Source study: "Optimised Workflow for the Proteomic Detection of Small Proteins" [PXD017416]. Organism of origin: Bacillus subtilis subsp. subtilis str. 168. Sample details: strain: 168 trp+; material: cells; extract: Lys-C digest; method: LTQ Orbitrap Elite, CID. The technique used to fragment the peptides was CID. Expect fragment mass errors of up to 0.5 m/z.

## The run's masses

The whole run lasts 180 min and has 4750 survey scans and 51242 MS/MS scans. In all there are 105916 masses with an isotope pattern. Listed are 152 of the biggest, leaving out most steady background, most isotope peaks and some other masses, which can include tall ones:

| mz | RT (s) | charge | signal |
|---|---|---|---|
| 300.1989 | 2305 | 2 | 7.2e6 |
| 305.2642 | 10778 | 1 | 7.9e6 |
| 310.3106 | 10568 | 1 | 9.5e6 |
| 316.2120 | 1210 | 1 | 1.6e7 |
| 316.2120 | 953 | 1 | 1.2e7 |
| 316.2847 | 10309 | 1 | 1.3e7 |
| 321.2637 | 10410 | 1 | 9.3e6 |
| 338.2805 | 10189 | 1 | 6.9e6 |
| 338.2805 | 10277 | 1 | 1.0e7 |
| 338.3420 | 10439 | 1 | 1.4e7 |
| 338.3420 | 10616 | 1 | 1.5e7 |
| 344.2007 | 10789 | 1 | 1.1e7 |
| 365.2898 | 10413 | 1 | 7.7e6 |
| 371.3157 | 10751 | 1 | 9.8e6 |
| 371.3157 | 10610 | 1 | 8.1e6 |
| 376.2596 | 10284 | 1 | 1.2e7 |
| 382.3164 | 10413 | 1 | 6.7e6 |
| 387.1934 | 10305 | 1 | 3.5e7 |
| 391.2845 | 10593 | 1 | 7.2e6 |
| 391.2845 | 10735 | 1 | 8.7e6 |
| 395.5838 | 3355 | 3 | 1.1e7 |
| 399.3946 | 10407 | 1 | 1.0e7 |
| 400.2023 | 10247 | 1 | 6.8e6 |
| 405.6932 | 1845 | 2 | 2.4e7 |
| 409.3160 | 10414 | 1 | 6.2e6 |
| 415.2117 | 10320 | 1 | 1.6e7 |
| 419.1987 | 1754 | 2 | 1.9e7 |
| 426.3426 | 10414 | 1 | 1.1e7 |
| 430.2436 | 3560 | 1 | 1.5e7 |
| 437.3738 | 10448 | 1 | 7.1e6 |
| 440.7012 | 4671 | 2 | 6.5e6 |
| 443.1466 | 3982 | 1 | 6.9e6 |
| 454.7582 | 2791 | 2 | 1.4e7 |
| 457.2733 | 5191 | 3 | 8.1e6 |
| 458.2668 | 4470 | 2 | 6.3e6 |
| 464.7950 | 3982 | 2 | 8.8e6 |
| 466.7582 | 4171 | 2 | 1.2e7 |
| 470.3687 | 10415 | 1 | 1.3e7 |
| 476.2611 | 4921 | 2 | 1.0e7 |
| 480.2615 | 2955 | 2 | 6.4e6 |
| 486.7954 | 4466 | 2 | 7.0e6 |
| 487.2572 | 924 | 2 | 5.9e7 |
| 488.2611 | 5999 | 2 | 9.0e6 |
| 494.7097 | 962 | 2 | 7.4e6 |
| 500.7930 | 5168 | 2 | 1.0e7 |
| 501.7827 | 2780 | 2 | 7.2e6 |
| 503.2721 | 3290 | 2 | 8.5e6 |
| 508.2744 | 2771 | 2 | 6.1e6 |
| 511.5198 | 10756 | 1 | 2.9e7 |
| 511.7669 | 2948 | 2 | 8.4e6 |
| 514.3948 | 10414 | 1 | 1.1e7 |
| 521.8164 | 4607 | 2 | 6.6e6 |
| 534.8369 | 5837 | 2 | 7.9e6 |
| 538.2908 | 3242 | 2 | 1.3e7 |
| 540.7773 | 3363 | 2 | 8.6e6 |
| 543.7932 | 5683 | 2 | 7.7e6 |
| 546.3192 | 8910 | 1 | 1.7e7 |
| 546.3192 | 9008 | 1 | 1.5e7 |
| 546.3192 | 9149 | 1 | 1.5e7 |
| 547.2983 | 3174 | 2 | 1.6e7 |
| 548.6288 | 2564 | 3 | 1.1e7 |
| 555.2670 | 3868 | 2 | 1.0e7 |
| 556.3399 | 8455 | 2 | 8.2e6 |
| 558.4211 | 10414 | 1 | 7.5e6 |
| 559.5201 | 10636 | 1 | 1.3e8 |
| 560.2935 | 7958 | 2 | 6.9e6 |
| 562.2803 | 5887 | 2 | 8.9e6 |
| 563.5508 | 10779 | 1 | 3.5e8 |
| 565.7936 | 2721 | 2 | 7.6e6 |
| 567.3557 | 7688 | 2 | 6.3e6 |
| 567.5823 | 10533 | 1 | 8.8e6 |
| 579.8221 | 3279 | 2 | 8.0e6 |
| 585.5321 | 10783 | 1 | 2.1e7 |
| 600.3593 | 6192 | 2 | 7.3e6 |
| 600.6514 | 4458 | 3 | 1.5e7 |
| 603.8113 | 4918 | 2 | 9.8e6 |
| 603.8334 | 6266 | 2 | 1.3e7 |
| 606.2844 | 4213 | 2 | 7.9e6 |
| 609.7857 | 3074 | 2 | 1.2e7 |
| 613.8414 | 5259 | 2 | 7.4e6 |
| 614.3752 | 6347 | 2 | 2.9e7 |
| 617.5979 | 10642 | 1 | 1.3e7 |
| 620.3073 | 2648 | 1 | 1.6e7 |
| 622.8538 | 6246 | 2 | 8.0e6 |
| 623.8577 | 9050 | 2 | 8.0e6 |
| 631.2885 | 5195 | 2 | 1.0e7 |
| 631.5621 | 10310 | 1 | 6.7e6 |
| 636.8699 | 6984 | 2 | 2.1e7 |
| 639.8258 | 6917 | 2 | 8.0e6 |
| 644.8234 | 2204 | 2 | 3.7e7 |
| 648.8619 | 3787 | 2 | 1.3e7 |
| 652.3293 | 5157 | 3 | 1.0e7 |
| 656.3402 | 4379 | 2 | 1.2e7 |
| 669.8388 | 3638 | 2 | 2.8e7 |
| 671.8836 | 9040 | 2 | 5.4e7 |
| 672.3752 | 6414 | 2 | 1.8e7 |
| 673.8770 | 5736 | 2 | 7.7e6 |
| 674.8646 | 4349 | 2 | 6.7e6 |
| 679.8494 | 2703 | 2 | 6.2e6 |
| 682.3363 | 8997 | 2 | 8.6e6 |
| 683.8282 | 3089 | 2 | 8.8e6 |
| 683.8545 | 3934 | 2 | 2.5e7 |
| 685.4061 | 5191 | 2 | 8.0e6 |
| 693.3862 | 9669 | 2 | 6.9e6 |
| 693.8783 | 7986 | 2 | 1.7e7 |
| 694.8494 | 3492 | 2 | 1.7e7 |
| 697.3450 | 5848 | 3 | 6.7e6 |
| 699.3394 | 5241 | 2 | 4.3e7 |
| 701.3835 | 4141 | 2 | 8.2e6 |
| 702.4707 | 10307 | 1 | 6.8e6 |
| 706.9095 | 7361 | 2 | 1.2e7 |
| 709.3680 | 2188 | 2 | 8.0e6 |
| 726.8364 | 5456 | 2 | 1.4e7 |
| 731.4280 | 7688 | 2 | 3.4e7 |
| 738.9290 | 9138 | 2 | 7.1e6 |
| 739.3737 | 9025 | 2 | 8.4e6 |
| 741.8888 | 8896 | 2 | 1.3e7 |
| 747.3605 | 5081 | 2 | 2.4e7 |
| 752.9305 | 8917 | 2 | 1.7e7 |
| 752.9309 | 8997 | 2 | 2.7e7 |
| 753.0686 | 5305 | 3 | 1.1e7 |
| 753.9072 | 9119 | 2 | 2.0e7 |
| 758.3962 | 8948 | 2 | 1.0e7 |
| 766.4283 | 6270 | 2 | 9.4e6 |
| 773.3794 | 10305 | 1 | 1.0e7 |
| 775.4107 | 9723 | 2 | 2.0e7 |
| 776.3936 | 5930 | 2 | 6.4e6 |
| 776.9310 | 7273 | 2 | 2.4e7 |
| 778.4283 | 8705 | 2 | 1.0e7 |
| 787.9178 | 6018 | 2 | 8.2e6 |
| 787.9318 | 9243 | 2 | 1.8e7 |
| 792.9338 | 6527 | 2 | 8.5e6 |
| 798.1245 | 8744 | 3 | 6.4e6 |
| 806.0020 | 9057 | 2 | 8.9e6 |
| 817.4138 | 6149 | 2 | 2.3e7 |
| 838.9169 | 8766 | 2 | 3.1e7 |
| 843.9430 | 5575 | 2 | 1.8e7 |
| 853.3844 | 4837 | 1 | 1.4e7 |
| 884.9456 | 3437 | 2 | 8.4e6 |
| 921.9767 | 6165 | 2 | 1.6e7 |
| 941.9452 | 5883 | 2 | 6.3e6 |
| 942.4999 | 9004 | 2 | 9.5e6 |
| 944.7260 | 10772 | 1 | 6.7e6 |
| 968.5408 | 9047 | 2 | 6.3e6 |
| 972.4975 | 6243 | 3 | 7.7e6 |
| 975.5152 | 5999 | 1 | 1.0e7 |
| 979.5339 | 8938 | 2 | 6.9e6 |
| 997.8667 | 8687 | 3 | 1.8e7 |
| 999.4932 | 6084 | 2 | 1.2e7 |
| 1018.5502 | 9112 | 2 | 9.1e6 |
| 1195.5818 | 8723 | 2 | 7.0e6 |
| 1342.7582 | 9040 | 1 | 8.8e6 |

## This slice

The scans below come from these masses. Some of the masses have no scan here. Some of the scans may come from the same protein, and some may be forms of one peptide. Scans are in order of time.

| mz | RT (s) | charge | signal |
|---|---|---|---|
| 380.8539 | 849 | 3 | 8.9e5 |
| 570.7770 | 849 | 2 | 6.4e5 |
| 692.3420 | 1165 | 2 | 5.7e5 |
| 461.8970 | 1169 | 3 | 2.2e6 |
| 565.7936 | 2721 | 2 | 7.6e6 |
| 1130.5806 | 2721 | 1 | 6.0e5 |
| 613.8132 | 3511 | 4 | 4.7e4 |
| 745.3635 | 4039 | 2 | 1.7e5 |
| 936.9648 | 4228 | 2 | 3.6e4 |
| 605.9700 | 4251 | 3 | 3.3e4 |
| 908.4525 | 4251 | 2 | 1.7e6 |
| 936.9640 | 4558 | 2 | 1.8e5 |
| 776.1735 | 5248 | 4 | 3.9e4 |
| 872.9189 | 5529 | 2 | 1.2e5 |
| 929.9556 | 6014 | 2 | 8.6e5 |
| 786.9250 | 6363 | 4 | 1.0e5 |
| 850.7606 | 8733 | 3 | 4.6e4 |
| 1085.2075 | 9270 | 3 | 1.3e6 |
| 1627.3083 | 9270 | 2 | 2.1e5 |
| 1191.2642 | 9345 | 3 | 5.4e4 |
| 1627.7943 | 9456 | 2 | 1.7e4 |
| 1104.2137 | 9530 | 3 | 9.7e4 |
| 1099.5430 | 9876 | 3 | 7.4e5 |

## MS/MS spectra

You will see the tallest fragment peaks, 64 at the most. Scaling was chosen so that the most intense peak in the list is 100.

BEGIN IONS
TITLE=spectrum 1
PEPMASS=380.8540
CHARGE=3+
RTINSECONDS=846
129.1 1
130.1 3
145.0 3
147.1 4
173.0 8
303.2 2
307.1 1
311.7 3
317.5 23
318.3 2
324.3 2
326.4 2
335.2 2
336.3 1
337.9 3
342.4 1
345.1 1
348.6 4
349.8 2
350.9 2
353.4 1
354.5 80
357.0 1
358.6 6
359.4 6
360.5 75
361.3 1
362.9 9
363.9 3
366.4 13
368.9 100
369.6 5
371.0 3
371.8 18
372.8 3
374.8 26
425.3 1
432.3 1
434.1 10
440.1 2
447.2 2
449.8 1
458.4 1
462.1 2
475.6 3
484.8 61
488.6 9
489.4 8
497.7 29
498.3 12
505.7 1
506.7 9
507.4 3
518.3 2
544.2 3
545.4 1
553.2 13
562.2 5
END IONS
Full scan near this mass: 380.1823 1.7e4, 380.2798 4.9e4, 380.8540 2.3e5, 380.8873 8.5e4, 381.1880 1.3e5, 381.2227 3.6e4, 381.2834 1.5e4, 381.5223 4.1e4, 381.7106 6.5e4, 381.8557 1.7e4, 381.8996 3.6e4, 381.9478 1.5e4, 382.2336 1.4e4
Peaks accounted for: 147.1 y1 | 368.9 y6++ | 434.1 y7++ | 484.8 y8++ | 173.0 b1 | 497.7 b8++ | 130.1 y1-NH3 | 488.6 b8-H2O++ | 145.0 a1
Peptide: [+43.0058]-ETMTIHHTK
Confidence: 85%
Next best: another sequence or form (prob. 15%)
From: Superoxide dismutase [Mn] (sodA, P54375)

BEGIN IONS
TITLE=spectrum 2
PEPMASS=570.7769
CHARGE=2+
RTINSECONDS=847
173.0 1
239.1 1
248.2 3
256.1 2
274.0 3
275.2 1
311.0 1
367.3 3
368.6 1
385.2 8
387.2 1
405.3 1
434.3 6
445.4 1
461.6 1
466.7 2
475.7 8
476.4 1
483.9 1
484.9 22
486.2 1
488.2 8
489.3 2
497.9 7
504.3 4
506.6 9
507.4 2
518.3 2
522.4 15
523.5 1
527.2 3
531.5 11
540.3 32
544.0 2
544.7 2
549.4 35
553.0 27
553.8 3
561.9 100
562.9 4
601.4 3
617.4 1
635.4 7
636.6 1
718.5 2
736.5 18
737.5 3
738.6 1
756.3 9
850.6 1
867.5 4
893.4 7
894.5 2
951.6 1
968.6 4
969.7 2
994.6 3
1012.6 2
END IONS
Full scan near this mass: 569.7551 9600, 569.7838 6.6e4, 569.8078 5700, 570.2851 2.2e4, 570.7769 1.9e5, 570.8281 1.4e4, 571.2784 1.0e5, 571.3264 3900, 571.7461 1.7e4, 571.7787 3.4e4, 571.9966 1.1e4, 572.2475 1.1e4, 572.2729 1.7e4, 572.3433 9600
Peaks accounted for: 248.2 y2 | 385.2 y3 | 522.4 y4 | 635.4 y5 | 736.5 y6 | 867.5 y7 | 434.3 y7++ | 968.6 y8 | 484.9 y8++ | 274.0 b2 | 756.3 b6 | 893.4 b7 | 994.6 b8 | 367.3 y3-H2O | 504.3 y4-H2O | 718.5 y6-H2O | 475.7 y8-H2O++ | 488.2 b4-H2O | 601.4 b5-H2O | 561.9 precursor-H2O++ | 489.3 b4-H2O isotope | 523.5 y4 isotope | 636.6 y5 isotope | 737.5 y6 isotope | 894.5 b7 isotope | 969.7 y8 isotope
Peptide: [+43.0058]-ETMTIHHTK
Confidence: 90%
From: Superoxide dismutase [Mn] (sodA, P54375)

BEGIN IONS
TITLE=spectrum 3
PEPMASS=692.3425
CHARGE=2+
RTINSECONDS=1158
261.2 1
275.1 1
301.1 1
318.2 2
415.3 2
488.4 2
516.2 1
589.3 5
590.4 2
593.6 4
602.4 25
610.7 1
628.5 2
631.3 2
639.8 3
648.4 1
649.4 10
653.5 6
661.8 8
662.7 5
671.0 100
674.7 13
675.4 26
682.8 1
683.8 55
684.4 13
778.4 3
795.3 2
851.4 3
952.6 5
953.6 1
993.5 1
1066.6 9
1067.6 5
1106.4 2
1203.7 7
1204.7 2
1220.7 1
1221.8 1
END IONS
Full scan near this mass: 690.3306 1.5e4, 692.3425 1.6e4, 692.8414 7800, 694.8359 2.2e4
Peaks accounted for: 261.2 y2 | 488.4 y4 | 589.3 y5 | 851.4 y7 | 952.6 y8 | 1066.6 y9 | 1203.7 y10 | 602.4 y10++ | 318.2 b2 | 795.3 b6 | 415.3 b3-NH3 | 778.4 b6-NH3 | 683.8 precursor-H2O++ | 590.4 y5 isotope | 953.6 y8 isotope | 1067.6 y9 isotope | 1204.7 y10 isotope
Peptide: [+43.0058]-HHNTYVTNLNK
Confidence: 90%
From: Superoxide dismutase [Mn] (sodA, P54375)

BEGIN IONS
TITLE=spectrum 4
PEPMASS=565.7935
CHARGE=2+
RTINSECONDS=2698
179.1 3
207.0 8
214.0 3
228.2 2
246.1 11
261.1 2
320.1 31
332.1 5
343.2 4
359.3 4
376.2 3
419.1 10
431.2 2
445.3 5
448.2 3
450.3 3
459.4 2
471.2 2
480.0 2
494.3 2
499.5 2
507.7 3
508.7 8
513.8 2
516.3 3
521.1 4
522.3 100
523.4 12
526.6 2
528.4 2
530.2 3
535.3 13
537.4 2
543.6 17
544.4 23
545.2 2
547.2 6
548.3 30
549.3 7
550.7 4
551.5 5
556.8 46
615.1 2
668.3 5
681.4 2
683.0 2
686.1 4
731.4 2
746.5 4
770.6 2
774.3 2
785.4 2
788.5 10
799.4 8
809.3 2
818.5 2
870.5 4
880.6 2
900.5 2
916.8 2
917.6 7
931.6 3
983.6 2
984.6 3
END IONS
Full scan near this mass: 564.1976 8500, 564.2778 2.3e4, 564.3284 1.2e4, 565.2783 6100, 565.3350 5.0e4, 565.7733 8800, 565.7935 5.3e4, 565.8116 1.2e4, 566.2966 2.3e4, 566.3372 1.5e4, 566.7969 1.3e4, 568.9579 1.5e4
Peaks accounted for: 261.1 y2 | 332.1 y3 | 445.3 y4 | 516.3 y5 | 788.5 y8 | 917.6 y9 | 459.4 y9++ | 508.7 y10++ | 214.0 b2 | 343.2 b3 | 799.4 b8 | 870.5 b9 | 984.6 b10 | 668.3 b7-H2O | 556.8 precursor-H2O++
Peptide: [+43.0058]-AVEGNTALANK
Confidence: 85%
Next best: another sequence or form (prob. 15%)
From: Superoxide dismutase [Mn] (sodA, P54375)

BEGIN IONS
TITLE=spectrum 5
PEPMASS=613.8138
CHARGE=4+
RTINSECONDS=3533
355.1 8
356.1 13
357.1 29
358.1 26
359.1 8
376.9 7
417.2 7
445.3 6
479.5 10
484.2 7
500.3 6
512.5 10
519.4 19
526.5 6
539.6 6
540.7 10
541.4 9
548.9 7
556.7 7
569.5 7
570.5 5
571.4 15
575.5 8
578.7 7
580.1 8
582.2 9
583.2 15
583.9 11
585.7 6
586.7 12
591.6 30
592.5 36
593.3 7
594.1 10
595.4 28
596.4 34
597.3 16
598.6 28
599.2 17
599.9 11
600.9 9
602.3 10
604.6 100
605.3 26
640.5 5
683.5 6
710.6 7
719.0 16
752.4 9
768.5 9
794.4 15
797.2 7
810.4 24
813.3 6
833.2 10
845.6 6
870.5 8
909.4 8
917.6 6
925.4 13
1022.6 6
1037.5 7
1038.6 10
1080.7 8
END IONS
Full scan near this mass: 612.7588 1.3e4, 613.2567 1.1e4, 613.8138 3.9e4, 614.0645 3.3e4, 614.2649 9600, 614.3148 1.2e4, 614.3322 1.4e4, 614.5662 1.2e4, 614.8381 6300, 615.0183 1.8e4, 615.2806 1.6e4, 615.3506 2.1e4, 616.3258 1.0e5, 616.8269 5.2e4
Peaks accounted for: 445.3 y4 | 917.6 y9 | 752.4 b6 | 376.9 b6++ | 484.2 b8++ | 540.7 b9++ | 683.5 b11++ | 719.0 b12++ | 768.5 b13++ | 833.2 b14++ | 909.4 b16-H2O++
Peptide: HHNTYVTNLNK[+43.0058]AVEGNTALANK
Confidence: 40%
Next best: another sequence or form (prob. 60%)
From: Superoxide dismutase [Mn] (sodA, P54375), if the peptide is right

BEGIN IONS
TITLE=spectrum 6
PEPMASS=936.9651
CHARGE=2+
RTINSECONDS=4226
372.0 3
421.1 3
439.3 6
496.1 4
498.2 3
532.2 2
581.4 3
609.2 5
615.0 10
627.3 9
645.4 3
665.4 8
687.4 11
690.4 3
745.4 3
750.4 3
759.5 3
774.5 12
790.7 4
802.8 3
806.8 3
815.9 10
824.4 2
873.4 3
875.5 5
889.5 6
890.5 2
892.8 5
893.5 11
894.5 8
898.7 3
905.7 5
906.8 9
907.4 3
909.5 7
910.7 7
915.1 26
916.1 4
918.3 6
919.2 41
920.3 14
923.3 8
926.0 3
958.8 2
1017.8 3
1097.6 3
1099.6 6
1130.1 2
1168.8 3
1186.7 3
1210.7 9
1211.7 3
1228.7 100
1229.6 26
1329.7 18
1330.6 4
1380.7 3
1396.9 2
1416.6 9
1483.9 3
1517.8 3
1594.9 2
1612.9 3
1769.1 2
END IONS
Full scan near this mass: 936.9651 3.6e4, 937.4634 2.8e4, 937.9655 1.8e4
Peaks accounted for: 687.4 y6 | 774.5 y7 | 889.5 y8 | 1228.7 y11 | 615.0 y11++ | 1329.7 y12 | 665.4 y12++ | 1416.6 y13 | 1517.8 y14 | 759.5 y14++ | 815.9 y15++ | 645.4 b6 | 1099.6 b10 | 1186.7 b11 | 1396.9 b13 | 1483.9 b14 | 1210.7 y11-H2O | 1612.9 y15-H2O | 439.3 b4-H2O | 627.3 b6-H2O | 890.5 y8 isotope | 1211.7 y11-H2O isotope | 1229.6 y11 isotope | 1330.6 y12 isotope
Peptide: LEITSTPNQDSPLSE[+57.0215]GK
Confidence: 35%
Next best: LEITSTPNQDSPLSEGK[+57.0215] (prob. 25%); another sequence or form (prob. 40%)
From: Superoxide dismutase [Mn] (sodA, P54375), if the peptide is right

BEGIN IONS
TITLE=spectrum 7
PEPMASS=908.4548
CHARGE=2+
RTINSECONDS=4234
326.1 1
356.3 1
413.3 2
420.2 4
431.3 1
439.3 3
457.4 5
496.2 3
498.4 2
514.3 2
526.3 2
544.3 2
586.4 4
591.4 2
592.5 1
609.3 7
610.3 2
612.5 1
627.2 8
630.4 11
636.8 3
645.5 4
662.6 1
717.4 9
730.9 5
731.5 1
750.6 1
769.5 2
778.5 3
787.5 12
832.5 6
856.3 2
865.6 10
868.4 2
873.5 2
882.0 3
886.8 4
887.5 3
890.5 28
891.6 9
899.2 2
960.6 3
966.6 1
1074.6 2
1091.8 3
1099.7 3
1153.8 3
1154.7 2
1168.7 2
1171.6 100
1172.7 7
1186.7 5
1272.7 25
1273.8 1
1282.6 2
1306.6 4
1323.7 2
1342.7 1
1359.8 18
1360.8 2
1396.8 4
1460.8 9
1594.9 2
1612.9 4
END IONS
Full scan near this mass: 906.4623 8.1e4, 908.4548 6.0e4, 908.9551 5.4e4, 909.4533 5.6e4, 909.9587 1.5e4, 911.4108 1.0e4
Peaks accounted for: 420.2 y4 | 630.4 y6 | 717.4 y7 | 832.5 y8 | 960.6 y9 | 1074.6 y10 | 1171.6 y11 | 586.4 y11++ | 1272.7 y12 | 1359.8 y13 | 1460.8 y14 | 730.9 y14++ | 787.5 y15++ | 356.3 b3 | 457.4 b4 | 645.5 b6 | 1099.7 b10 | 1186.7 b11 | 1396.8 b13 | 1612.9 b15 | 1153.8 y11-H2O | 778.5 y15-H2O++ | 439.3 b4-H2O | 526.3 b5-H2O | 1172.7 y11 isotope | 1273.8 y12 isotope | 1360.8 y13 isotope
Peptide: LEITSTPNQDSPLSEGK
Confidence: 99%
From: Superoxide dismutase [Mn] (sodA, P54375)

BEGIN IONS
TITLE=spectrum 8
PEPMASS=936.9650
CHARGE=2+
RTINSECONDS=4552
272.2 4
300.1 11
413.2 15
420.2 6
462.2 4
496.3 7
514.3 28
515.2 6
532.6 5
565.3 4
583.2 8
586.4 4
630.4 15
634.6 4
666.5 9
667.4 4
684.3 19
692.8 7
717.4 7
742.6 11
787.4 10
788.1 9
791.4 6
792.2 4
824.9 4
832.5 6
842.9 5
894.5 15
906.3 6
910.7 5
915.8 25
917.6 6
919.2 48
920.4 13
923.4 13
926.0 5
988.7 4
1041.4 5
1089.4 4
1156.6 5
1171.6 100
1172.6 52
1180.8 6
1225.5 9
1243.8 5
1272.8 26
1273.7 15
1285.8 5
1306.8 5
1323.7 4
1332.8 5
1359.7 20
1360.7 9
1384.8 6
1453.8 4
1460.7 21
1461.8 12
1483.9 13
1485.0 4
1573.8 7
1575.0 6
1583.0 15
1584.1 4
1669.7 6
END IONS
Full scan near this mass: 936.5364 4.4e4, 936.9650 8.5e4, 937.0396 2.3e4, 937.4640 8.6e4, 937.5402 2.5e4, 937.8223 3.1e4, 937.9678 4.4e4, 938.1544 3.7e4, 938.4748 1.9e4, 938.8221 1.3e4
Against scan 7, the neutral mass is about 57.02 Da heavier. Recurring here: scan 7's y7, y8, y11, y11++, y12, y13, y14 and y15++. Shifted by that mass: scan 7's b3 to 413.2, b4 to 514.3, b10 to 1156.6, b13 to 1453.8, b15 to 1669.7.
Peaks accounted for: 420.2 y4 | 630.4 y6 | 717.4 y7 | 832.5 y8 | 1171.6 y11 | 586.4 y11++ | 1272.8 y12 | 1359.7 y13 | 1460.7 y14 | 1573.8 y15 | 787.4 y15++ | 300.1 b2 | 413.2 b3 | 514.3 b4 | 1041.4 b9 | 1156.6 b10 | 1453.8 b13 | 1669.7 b15 | 842.9 y16-H2O++ | 496.3 b4-H2O | 583.2 b5-H2O | 684.3 b6-H2O | 1225.5 b11-H2O | 1323.7 b12-NH3 | 272.2 a2 | 1172.6 y11 isotope | 1273.7 y12 isotope | 1360.7 y13 isotope | 1461.8 y14 isotope | 1575.0 y15 isotope
Peptide: [+57.0215]-LEITSTPNQDSPLSEGK
Confidence: 70%
Next best: another sequence or form (prob. 30%)
From: Superoxide dismutase [Mn] (sodA, P54375), if the peptide is right

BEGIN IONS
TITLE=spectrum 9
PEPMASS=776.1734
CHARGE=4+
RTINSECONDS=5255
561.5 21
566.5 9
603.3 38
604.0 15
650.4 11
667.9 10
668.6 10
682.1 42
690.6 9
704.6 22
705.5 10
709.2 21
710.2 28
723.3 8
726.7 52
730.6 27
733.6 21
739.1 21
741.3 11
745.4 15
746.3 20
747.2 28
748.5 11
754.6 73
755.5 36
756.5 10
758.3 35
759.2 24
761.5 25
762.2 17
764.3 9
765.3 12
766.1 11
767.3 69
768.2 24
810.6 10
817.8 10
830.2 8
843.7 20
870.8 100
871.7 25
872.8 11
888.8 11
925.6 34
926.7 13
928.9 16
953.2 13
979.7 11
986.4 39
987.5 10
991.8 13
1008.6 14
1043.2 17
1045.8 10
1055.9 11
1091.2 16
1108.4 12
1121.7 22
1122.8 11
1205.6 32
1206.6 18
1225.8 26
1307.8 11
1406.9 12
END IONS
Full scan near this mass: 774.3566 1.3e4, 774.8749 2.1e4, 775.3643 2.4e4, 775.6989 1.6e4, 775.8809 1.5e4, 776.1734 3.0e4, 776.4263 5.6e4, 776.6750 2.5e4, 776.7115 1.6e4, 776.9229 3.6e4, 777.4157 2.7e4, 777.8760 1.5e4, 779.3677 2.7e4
Peaks accounted for: 704.6 y6 | 888.8 y8 | 870.8 y16++ | 726.7 y20+++ | 810.6 b7 | 925.6 b8 | 1225.8 b11 | 682.1 b12++ | 730.6 b13++ | 843.7 b15++ | 928.9 b17++ | 986.4 b18++ | 1043.2 b19++ | 566.5 y10++ or b5-NH3 | 705.5 y6 isotope | 926.7 b8 isotope
Peptide: LTLRVVQDGNEHPIIGLDNEALSTRNVK
Confidence: 99%
From: NAD kinase 2 (nadK2, O34934)

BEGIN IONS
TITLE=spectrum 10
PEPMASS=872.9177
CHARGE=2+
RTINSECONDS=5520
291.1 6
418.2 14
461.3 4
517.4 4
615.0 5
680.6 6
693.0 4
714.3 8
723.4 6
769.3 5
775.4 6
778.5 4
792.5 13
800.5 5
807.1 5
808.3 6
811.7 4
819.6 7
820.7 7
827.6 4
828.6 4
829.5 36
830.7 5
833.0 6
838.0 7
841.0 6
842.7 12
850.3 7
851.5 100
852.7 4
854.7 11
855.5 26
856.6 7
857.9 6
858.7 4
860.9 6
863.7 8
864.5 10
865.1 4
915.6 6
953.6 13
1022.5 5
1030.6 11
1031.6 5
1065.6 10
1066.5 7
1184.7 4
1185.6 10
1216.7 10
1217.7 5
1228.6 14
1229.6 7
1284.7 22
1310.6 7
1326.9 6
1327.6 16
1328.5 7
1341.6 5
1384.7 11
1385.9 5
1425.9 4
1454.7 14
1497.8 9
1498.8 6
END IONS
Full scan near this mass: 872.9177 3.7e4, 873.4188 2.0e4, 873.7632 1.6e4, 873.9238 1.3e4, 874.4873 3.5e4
Peaks accounted for: 418.2 y4 | 517.4 y5 | 680.6 y6 | 953.6 y8 | 792.5 b6 | 1065.6 b8 | 1228.6 b9 | 1327.6 b10 | 1384.7 b11 | 1497.8 b12 | 775.4 b6-NH3 | 1310.6 b10-NH3 | 1066.5 b8 isotope | 1229.6 b9 isotope | 1328.5 b10 isotope | 1385.9 b11 isotope | 1498.8 b12 isotope
Peptide: [+43.0058]-TNFRDDC[+57.0215]LYVGITK
Confidence: 75%
Next best: another sequence or form (prob. 25%)
From: NAD kinase 2 (nadK2, O34934), if the peptide is right

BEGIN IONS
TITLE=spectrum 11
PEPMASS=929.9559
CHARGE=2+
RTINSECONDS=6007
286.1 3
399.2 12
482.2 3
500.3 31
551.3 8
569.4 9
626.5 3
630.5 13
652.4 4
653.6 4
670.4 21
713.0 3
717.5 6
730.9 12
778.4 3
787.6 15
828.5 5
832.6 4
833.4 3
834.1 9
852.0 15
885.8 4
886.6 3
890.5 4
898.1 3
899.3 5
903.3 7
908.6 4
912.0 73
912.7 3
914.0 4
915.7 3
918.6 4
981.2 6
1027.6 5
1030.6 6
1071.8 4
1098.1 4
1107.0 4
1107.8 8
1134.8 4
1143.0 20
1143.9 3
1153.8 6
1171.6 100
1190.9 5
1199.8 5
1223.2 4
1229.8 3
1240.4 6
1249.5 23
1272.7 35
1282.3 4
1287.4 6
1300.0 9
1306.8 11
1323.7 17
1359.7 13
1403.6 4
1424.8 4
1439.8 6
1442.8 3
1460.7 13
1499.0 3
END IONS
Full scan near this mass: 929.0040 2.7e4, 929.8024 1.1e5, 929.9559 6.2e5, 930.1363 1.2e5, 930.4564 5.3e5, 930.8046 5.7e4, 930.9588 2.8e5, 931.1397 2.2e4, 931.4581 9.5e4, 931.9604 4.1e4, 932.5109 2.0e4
Relative to scan 7, the neutral mass is about 43.00 Da heavier. Recurring here: scan 7's y7, y8, y11, y12, y13, y14, y14++ and y15++. Shifted by that mass: scan 7's b3 to 399.2, b4 to 500.3, b11 to 1229.8, b13 to 1439.8.
Peaks accounted for: 630.5 y6 | 717.5 y7 | 832.6 y8 | 1171.6 y11 | 1272.7 y12 | 1359.7 y13 | 1460.7 y14 | 730.9 y14++ | 787.6 y15++ | 852.0 y16++ | 286.1 b2 | 399.2 b3 | 500.3 b4 | 1027.6 b9 | 1229.8 b11 | 1439.8 b13 | 1153.8 y11-H2O | 1442.8 y14-H2O | 482.2 b4-H2O | 569.4 b5-H2O | 670.4 b6-H2O
Peptide: [+43.0058]-LEITSTPNQDSPLSEGK
Confidence: 85%
Next best: another sequence or form (prob. 15%)
From: Superoxide dismutase [Mn] (sodA, P54375)

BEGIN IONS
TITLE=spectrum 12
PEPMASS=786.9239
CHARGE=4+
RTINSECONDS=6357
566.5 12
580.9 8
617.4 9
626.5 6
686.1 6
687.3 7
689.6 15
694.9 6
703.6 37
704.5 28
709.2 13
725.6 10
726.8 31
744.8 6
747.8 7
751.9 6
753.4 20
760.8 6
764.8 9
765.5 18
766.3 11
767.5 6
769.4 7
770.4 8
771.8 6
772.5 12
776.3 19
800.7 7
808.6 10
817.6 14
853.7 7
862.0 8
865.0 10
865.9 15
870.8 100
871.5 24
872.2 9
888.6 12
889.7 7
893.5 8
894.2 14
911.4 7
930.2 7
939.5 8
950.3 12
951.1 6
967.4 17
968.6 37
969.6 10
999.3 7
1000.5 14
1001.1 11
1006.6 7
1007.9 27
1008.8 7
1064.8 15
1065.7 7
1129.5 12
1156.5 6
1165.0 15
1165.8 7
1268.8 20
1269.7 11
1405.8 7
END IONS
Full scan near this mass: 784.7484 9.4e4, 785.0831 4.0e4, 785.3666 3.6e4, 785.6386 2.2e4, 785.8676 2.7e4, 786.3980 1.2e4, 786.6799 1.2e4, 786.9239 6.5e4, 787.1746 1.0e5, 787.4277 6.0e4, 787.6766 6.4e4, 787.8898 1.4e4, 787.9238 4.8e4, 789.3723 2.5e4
Compared with scan 9, the neutral mass is about 43.00 Da heavier. Recurring here: scan 9's y6, y8, y16++ and y20+++. Shifted by that mass, divided by the ion's charge: scan 9's b7 to 853.7, b8 to 968.6, b11 to 1268.8, b12++ to 703.6, b13++ to 751.9.
Peaks accounted for: 617.4 y5 | 704.5 y6 | 817.6 y7 | 888.6 y8 | 566.5 y10++ | 709.2 y13++ | 765.5 y14++ | 870.8 y16++ | 580.9 y16+++ | 726.8 y20+++ | 626.5 b5 | 725.6 b6 | 853.7 b7 | 968.6 b8 | 1268.8 b11 | 1405.8 b12 | 703.6 b12++ | 751.9 b13++ | 808.6 b14++ | 865.0 b15++ | 893.5 b16++ | 950.3 b17++ | 1007.9 b18++ | 1064.8 b19++ | 1129.5 b20++ | 753.4 b20+++ | 1165.0 b21++ | 967.4 b26+++ | 930.2 y17-H2O++ | 889.7 y8 isotope | 969.6 b8 isotope | 1269.7 b11 isotope
Peptide: [+43.0058]-LTLRVVQDGNEHPIIGLDNEALSTRNVK
Confidence: 80%
Next best: another sequence or form (prob. 20%)
From: NAD kinase 2 (nadK2, O34934), if the peptide is right

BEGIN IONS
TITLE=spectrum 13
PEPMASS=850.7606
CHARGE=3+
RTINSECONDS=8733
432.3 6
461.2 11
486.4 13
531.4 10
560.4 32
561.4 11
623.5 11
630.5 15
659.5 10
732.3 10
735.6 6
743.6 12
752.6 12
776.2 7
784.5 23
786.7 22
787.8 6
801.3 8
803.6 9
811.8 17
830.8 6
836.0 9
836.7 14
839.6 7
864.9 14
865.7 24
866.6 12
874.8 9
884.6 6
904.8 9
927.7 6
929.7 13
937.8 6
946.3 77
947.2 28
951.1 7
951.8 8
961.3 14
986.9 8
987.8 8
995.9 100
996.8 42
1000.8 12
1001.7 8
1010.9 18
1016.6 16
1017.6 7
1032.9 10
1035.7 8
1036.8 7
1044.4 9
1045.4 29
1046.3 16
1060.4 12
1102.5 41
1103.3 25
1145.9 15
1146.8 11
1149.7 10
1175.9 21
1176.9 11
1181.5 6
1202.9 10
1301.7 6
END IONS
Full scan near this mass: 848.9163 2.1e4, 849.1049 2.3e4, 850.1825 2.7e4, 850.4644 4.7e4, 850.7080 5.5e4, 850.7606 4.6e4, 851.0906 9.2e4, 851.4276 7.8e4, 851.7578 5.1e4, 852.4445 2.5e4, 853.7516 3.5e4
Peaks accounted for: 432.3 y4 | 531.4 y5 | 630.5 y6 | 743.6 y7 | 929.7 y8 | 1000.8 y9 | 874.8 y16++ | 732.3 b7 | 803.6 b8 | 776.2 b15++ | 811.8 b16++ | 904.8 b17++ | 961.3 b18++ | 1010.9 b19++ | 1060.4 b20++ | 1202.9 b23++ | 865.7 y16-H2O++ | 1016.6 b10 or y20++
Peptide: [+43.0058]-EQFAAAAAGRFGSGWAWLVVNNGK
Confidence: 30%
Next best: another sequence or form (prob. 70%)
From: Superoxide dismutase [Mn] (sodA, P54375), if the peptide is right

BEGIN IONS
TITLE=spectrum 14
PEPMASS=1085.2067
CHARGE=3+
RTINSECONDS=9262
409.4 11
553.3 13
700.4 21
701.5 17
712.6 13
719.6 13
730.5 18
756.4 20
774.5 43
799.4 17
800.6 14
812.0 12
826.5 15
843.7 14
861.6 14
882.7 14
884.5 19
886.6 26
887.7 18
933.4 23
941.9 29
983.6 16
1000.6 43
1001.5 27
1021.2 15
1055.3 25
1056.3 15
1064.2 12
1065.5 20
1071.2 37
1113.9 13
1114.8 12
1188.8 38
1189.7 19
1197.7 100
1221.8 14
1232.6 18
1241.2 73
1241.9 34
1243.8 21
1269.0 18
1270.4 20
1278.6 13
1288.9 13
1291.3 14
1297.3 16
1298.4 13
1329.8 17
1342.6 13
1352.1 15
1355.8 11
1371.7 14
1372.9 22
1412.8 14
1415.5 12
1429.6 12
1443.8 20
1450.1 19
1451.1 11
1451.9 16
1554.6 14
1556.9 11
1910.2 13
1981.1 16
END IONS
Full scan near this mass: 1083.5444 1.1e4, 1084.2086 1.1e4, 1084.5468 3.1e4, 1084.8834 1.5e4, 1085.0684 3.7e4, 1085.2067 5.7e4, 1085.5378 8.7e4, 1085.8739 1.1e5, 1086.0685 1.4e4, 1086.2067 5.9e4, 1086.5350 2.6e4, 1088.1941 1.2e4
Peaks accounted for: 409.4 y3 | 553.3 y5 | 700.4 y6 | 799.4 y7 | 886.6 y8 | 1000.6 y9 | 1371.7 y12 | 1297.3 y26++ | 774.5 b6 | 861.6 b7 | 1243.8 b12 | 1372.9 b13 | 1071.2 b21++ | 1554.6 b30++ | 983.6 y9-NH3 | 843.7 b7-H2O | 1355.8 b13-NH3 | 1451.9 b14-H2O | 941.9 y18++ or b19++ | 887.7 y8 isotope | 1001.5 y9 isotope
Peptide: LFWTLLSPNGGGEPTGALAEEINSVFGSFDK
Confidence: 90%
From: Superoxide dismutase [Mn] (sodA, P54375)

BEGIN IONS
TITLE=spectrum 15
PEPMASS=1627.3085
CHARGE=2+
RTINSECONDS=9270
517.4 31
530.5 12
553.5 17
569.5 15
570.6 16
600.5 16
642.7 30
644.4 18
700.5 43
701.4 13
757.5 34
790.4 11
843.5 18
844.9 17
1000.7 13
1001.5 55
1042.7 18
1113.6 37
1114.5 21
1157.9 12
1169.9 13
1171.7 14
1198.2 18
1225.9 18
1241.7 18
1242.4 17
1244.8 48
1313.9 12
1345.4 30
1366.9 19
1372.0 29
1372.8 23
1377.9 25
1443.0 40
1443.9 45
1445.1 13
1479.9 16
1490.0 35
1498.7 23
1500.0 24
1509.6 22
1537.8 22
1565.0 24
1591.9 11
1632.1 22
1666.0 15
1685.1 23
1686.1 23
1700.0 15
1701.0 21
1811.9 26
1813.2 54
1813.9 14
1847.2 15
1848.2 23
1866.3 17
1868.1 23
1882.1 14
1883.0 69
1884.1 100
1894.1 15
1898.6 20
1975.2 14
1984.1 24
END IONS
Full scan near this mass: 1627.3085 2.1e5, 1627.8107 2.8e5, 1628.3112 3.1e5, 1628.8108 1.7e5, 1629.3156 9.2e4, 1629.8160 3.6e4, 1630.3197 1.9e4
Same neutral mass as scan 14, in a different charge state and at about the same time. The peaks in common include scan 14's y5, y6 and y9.
Peaks accounted for: 553.5 y5 | 700.5 y6 | 1000.7 y9 | 1113.6 y10 | 1443.0 y13 | 1882.1 y18 | 1811.9 b18 | 1883.0 b19 | 1537.8 y14-H2O | 530.5 b4-H2O | 843.5 b7-H2O | 1984.1 a20 | 701.4 y6 isotope | 1114.5 y10 isotope | 1443.9 y13 isotope | 1884.1 b19 isotope
Peptide: LFWTLLSPNGGGEPTGALAEEINSVFGSFDK
Confidence: 90%
From: Superoxide dismutase [Mn] (sodA, P54375)

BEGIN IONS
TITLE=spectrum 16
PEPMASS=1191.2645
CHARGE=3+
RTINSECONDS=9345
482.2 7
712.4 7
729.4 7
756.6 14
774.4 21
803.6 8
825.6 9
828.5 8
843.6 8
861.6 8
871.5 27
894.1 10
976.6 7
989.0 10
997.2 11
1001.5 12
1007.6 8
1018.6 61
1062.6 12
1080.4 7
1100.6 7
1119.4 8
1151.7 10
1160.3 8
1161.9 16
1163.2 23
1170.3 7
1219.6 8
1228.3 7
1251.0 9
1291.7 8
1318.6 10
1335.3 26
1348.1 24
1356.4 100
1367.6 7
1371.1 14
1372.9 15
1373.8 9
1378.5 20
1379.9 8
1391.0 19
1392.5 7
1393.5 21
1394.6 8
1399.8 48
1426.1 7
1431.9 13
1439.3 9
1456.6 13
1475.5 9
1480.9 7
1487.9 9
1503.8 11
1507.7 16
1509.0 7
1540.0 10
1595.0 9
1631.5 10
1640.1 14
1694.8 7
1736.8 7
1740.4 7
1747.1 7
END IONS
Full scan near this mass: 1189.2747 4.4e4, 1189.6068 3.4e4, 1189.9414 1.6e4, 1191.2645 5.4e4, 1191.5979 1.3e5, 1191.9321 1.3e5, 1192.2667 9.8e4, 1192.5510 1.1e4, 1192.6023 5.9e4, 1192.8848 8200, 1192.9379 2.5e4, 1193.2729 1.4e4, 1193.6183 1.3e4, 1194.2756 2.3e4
Peaks accounted for: 871.5 y7 | 1018.6 y8 | 1318.6 y11 | 1431.9 y12 | 1251.0 y24++ | 1356.4 y26++ | 1399.8 y27++ | 1456.6 y28++ | 774.4 b6 | 861.6 b7 | 1372.9 b13 | 1228.3 b24++ | 1379.9 b27++ | 1640.1 b31++ | 1503.8 y29-H2O++ | 756.6 b6-H2O | 843.6 b7-H2O | 1487.9 b29-H2O++ | 1001.5 y18++ or y8-NH3 | 1373.8 b13 isotope
Peptide: LFWTLLSPNGGGEPTGALAEEINSVFGSFDK[+43.0058]FK
Confidence: 30%
Next best: another sequence or form (prob. 70%)
From: Superoxide dismutase [Mn] (sodA, P54375), if the peptide is right

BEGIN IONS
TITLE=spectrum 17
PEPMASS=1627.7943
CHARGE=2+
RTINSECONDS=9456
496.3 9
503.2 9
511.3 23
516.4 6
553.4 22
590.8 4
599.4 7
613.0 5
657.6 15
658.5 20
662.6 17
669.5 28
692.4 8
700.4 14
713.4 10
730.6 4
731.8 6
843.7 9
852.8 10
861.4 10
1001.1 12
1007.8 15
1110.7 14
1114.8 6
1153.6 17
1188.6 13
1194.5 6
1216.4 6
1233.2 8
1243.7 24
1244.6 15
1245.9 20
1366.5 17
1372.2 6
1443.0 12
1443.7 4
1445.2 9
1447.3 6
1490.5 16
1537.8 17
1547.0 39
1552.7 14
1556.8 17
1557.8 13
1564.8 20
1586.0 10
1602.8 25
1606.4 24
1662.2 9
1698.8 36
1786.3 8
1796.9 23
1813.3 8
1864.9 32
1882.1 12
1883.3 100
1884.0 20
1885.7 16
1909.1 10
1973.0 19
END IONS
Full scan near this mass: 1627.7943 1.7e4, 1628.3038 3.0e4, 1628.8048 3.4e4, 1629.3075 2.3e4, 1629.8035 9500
Compared with scan 14, this peptide measures about 0.98 Da heavier. The peaks in common include that scan's b7, y5 and y6.
Peaks accounted for: 496.3 y4 | 553.4 y5 | 700.4 y6 | 1114.8 y10 | 1443.7 y13 | 1556.8 y14 | 861.4 b7 | 1698.8 b17 | 1552.7 b15-H2O | 1243.7 b12 or y11 | 1864.9 b19-H2O or y18-H2O | 1883.3 y18 or b19 | 1557.8 y14 isotope
Peptide: LFWTLLSPNGGGEPTGALAEEIN[+0.9840]SVFGSFDK
Confidence: 85%
Next best: another sequence or form (prob. 15%)
From: Superoxide dismutase [Mn] (sodA, P54375)

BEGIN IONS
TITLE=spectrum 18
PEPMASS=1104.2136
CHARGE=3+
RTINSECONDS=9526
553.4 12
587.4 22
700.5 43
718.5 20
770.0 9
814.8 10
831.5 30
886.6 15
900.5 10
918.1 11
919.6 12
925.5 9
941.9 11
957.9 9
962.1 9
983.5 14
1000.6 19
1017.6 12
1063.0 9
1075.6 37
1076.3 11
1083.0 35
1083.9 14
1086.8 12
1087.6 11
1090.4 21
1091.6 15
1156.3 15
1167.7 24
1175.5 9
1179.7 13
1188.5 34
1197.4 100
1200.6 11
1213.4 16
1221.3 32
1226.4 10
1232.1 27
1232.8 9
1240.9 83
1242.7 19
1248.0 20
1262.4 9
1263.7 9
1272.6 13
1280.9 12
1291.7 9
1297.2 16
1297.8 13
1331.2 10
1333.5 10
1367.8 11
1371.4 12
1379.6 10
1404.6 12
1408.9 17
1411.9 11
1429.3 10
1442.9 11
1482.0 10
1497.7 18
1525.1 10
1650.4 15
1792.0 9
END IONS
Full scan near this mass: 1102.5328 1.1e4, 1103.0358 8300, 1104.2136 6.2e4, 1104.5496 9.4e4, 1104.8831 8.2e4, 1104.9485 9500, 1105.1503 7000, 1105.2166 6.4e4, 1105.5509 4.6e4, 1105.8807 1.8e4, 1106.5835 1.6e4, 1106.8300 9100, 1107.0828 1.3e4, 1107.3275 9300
Against scan 15, this peptide measures about 57.02 Da heavier. The peaks in common include that scan's y5, y6, y9 and y13.
Peaks accounted for: 553.4 y5 | 700.5 y6 | 886.6 y8 | 1000.6 y9 | 1242.7 y11 | 1442.9 y13 | 941.9 y18++ | 1063.0 y21++ | 1091.6 y22++ | 1197.4 y24++ | 1240.9 y25++ | 1297.2 y26++ | 1404.6 y28++ | 1497.7 y29++ | 718.5 b5 | 831.5 b6 | 814.8 b15++ | 1156.3 b22++ | 1213.4 b23++ | 587.4 b4-H2O | 900.5 b7-H2O | 1411.9 b13-H2O
Peptide: [+57.0215]-LFWTLLSPNGGGEPTGALAEEINSVFGSFDK
Confidence: 60%
Next best: another sequence or form (prob. 40%)
From: Superoxide dismutase [Mn] (sodA, P54375), if the peptide is right

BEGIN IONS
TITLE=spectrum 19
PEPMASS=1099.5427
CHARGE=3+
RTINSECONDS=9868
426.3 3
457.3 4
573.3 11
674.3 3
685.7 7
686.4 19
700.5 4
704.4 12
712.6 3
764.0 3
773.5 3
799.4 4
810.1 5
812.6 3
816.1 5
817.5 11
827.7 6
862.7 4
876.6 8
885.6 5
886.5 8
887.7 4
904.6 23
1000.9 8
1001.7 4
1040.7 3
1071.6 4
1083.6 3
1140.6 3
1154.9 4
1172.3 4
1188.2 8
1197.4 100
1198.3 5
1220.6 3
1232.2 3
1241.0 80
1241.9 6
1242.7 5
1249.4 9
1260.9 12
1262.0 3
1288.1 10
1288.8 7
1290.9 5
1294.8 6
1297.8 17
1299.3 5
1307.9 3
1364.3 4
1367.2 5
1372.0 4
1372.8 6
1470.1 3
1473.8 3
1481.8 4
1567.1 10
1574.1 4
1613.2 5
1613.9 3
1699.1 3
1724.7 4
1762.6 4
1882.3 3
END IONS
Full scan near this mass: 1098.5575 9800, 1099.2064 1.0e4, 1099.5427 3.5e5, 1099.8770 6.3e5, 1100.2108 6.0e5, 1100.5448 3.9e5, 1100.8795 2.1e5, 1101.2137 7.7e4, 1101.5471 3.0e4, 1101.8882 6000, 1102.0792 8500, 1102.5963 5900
Peaks accounted for: 700.5 y6 | 799.4 y7 | 1197.4 y24++ | 1241.0 y25++ | 704.4 b5 | 817.5 b6 | 904.6 b7 | 1613.9 b15 | 1299.3 b25++ | 1372.8 b26++ | 1188.2 y24-H2O++ | 1288.1 y26-H2O++ | 573.3 b4-H2O | 862.7 b17-H2O++ | 1567.1 b30-H2O++ | 876.6 a7 | 686.4 y12++ or b5-H2O
Peptide: [+43.0058]-LFWTLLSPNGGGEPTGALAEEINSVFGSFDK
Confidence: 40%
Next best: another sequence or form (prob. 60%)
From: Superoxide dismutase [Mn] (sodA, P54375), if the peptide is right

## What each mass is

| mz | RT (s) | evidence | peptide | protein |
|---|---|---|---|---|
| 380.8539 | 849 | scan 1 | [+43.0058]-ETMTIHHTK | sodA |
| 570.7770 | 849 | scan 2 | [+43.0058]-ETMTIHHTK | sodA |
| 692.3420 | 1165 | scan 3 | [+43.0058]-HHNTYVTNLNK | sodA |
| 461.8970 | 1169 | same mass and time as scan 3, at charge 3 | [+43.0058]-HHNTYVTNLNK | sodA |
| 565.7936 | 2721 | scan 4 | [+43.0058]-AVEGNTALANK | sodA |
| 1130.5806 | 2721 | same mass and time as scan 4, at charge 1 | [+43.0058]-AVEGNTALANK | sodA |
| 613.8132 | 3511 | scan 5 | HHNTYVTNLNK[+43.0058]AVEGNTALANK (only a guess) | sodA, if the peptide is right |
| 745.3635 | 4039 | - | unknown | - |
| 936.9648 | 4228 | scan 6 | LEITSTPNQDSPLSE[+57.0215]GK (only a guess) | sodA, if the peptide is right |
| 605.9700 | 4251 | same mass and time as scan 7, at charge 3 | LEITSTPNQDSPLSEGK | sodA |
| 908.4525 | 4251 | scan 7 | LEITSTPNQDSPLSEGK | sodA |
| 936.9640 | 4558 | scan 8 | [+57.0215]-LEITSTPNQDSPLSEGK (uncertain) | sodA, if the peptide is right |
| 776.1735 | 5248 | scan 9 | LTLRVVQDGNEHPIIGLDNEALSTRNVK | nadK2 |
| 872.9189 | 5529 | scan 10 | [+43.0058]-TNFRDDC[+57.0215]LYVGITK (uncertain) | nadK2, if the peptide is right |
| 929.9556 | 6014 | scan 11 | [+43.0058]-LEITSTPNQDSPLSEGK | sodA |
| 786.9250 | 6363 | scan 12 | [+43.0058]-LTLRVVQDGNEHPIIGLDNEALSTRNVK (uncertain) | nadK2, if the peptide is right |
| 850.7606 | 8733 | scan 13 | [+43.0058]-EQFAAAAAGRFGSGWAWLVVNNGK (only a guess) | sodA, if the peptide is right |
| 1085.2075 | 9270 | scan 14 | LFWTLLSPNGGGEPTGALAEEINSVFGSFDK | sodA |
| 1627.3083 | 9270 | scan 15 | LFWTLLSPNGGGEPTGALAEEINSVFGSFDK | sodA |
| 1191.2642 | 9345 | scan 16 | LFWTLLSPNGGGEPTGALAEEINSVFGSFDK[+43.0058]FK (only a guess) | sodA, if the peptide is right |
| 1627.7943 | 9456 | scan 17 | LFWTLLSPNGGGEPTGALAEEIN[+0.9840]SVFGSFDK | sodA |
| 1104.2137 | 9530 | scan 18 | [+57.0215]-LFWTLLSPNGGGEPTGALAEEINSVFGSFDK (uncertain) | sodA, if the peptide is right |
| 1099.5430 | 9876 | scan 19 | [+43.0058]-LFWTLLSPNGGGEPTGALAEEINSVFGSFDK (only a guess) | sodA, if the peptide is right |

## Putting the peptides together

- Scans 1, 2, 3, 4, 7, 11, 14, 15 and 17: 5 peptides of Superoxide dismutase [Mn] (sodA, P54375). These scans cover residues 22-52, 84-114 and 141-157 of its 202 residues. Scans 5, 6, 8, 13, 16, 18 and 19 may belong here too.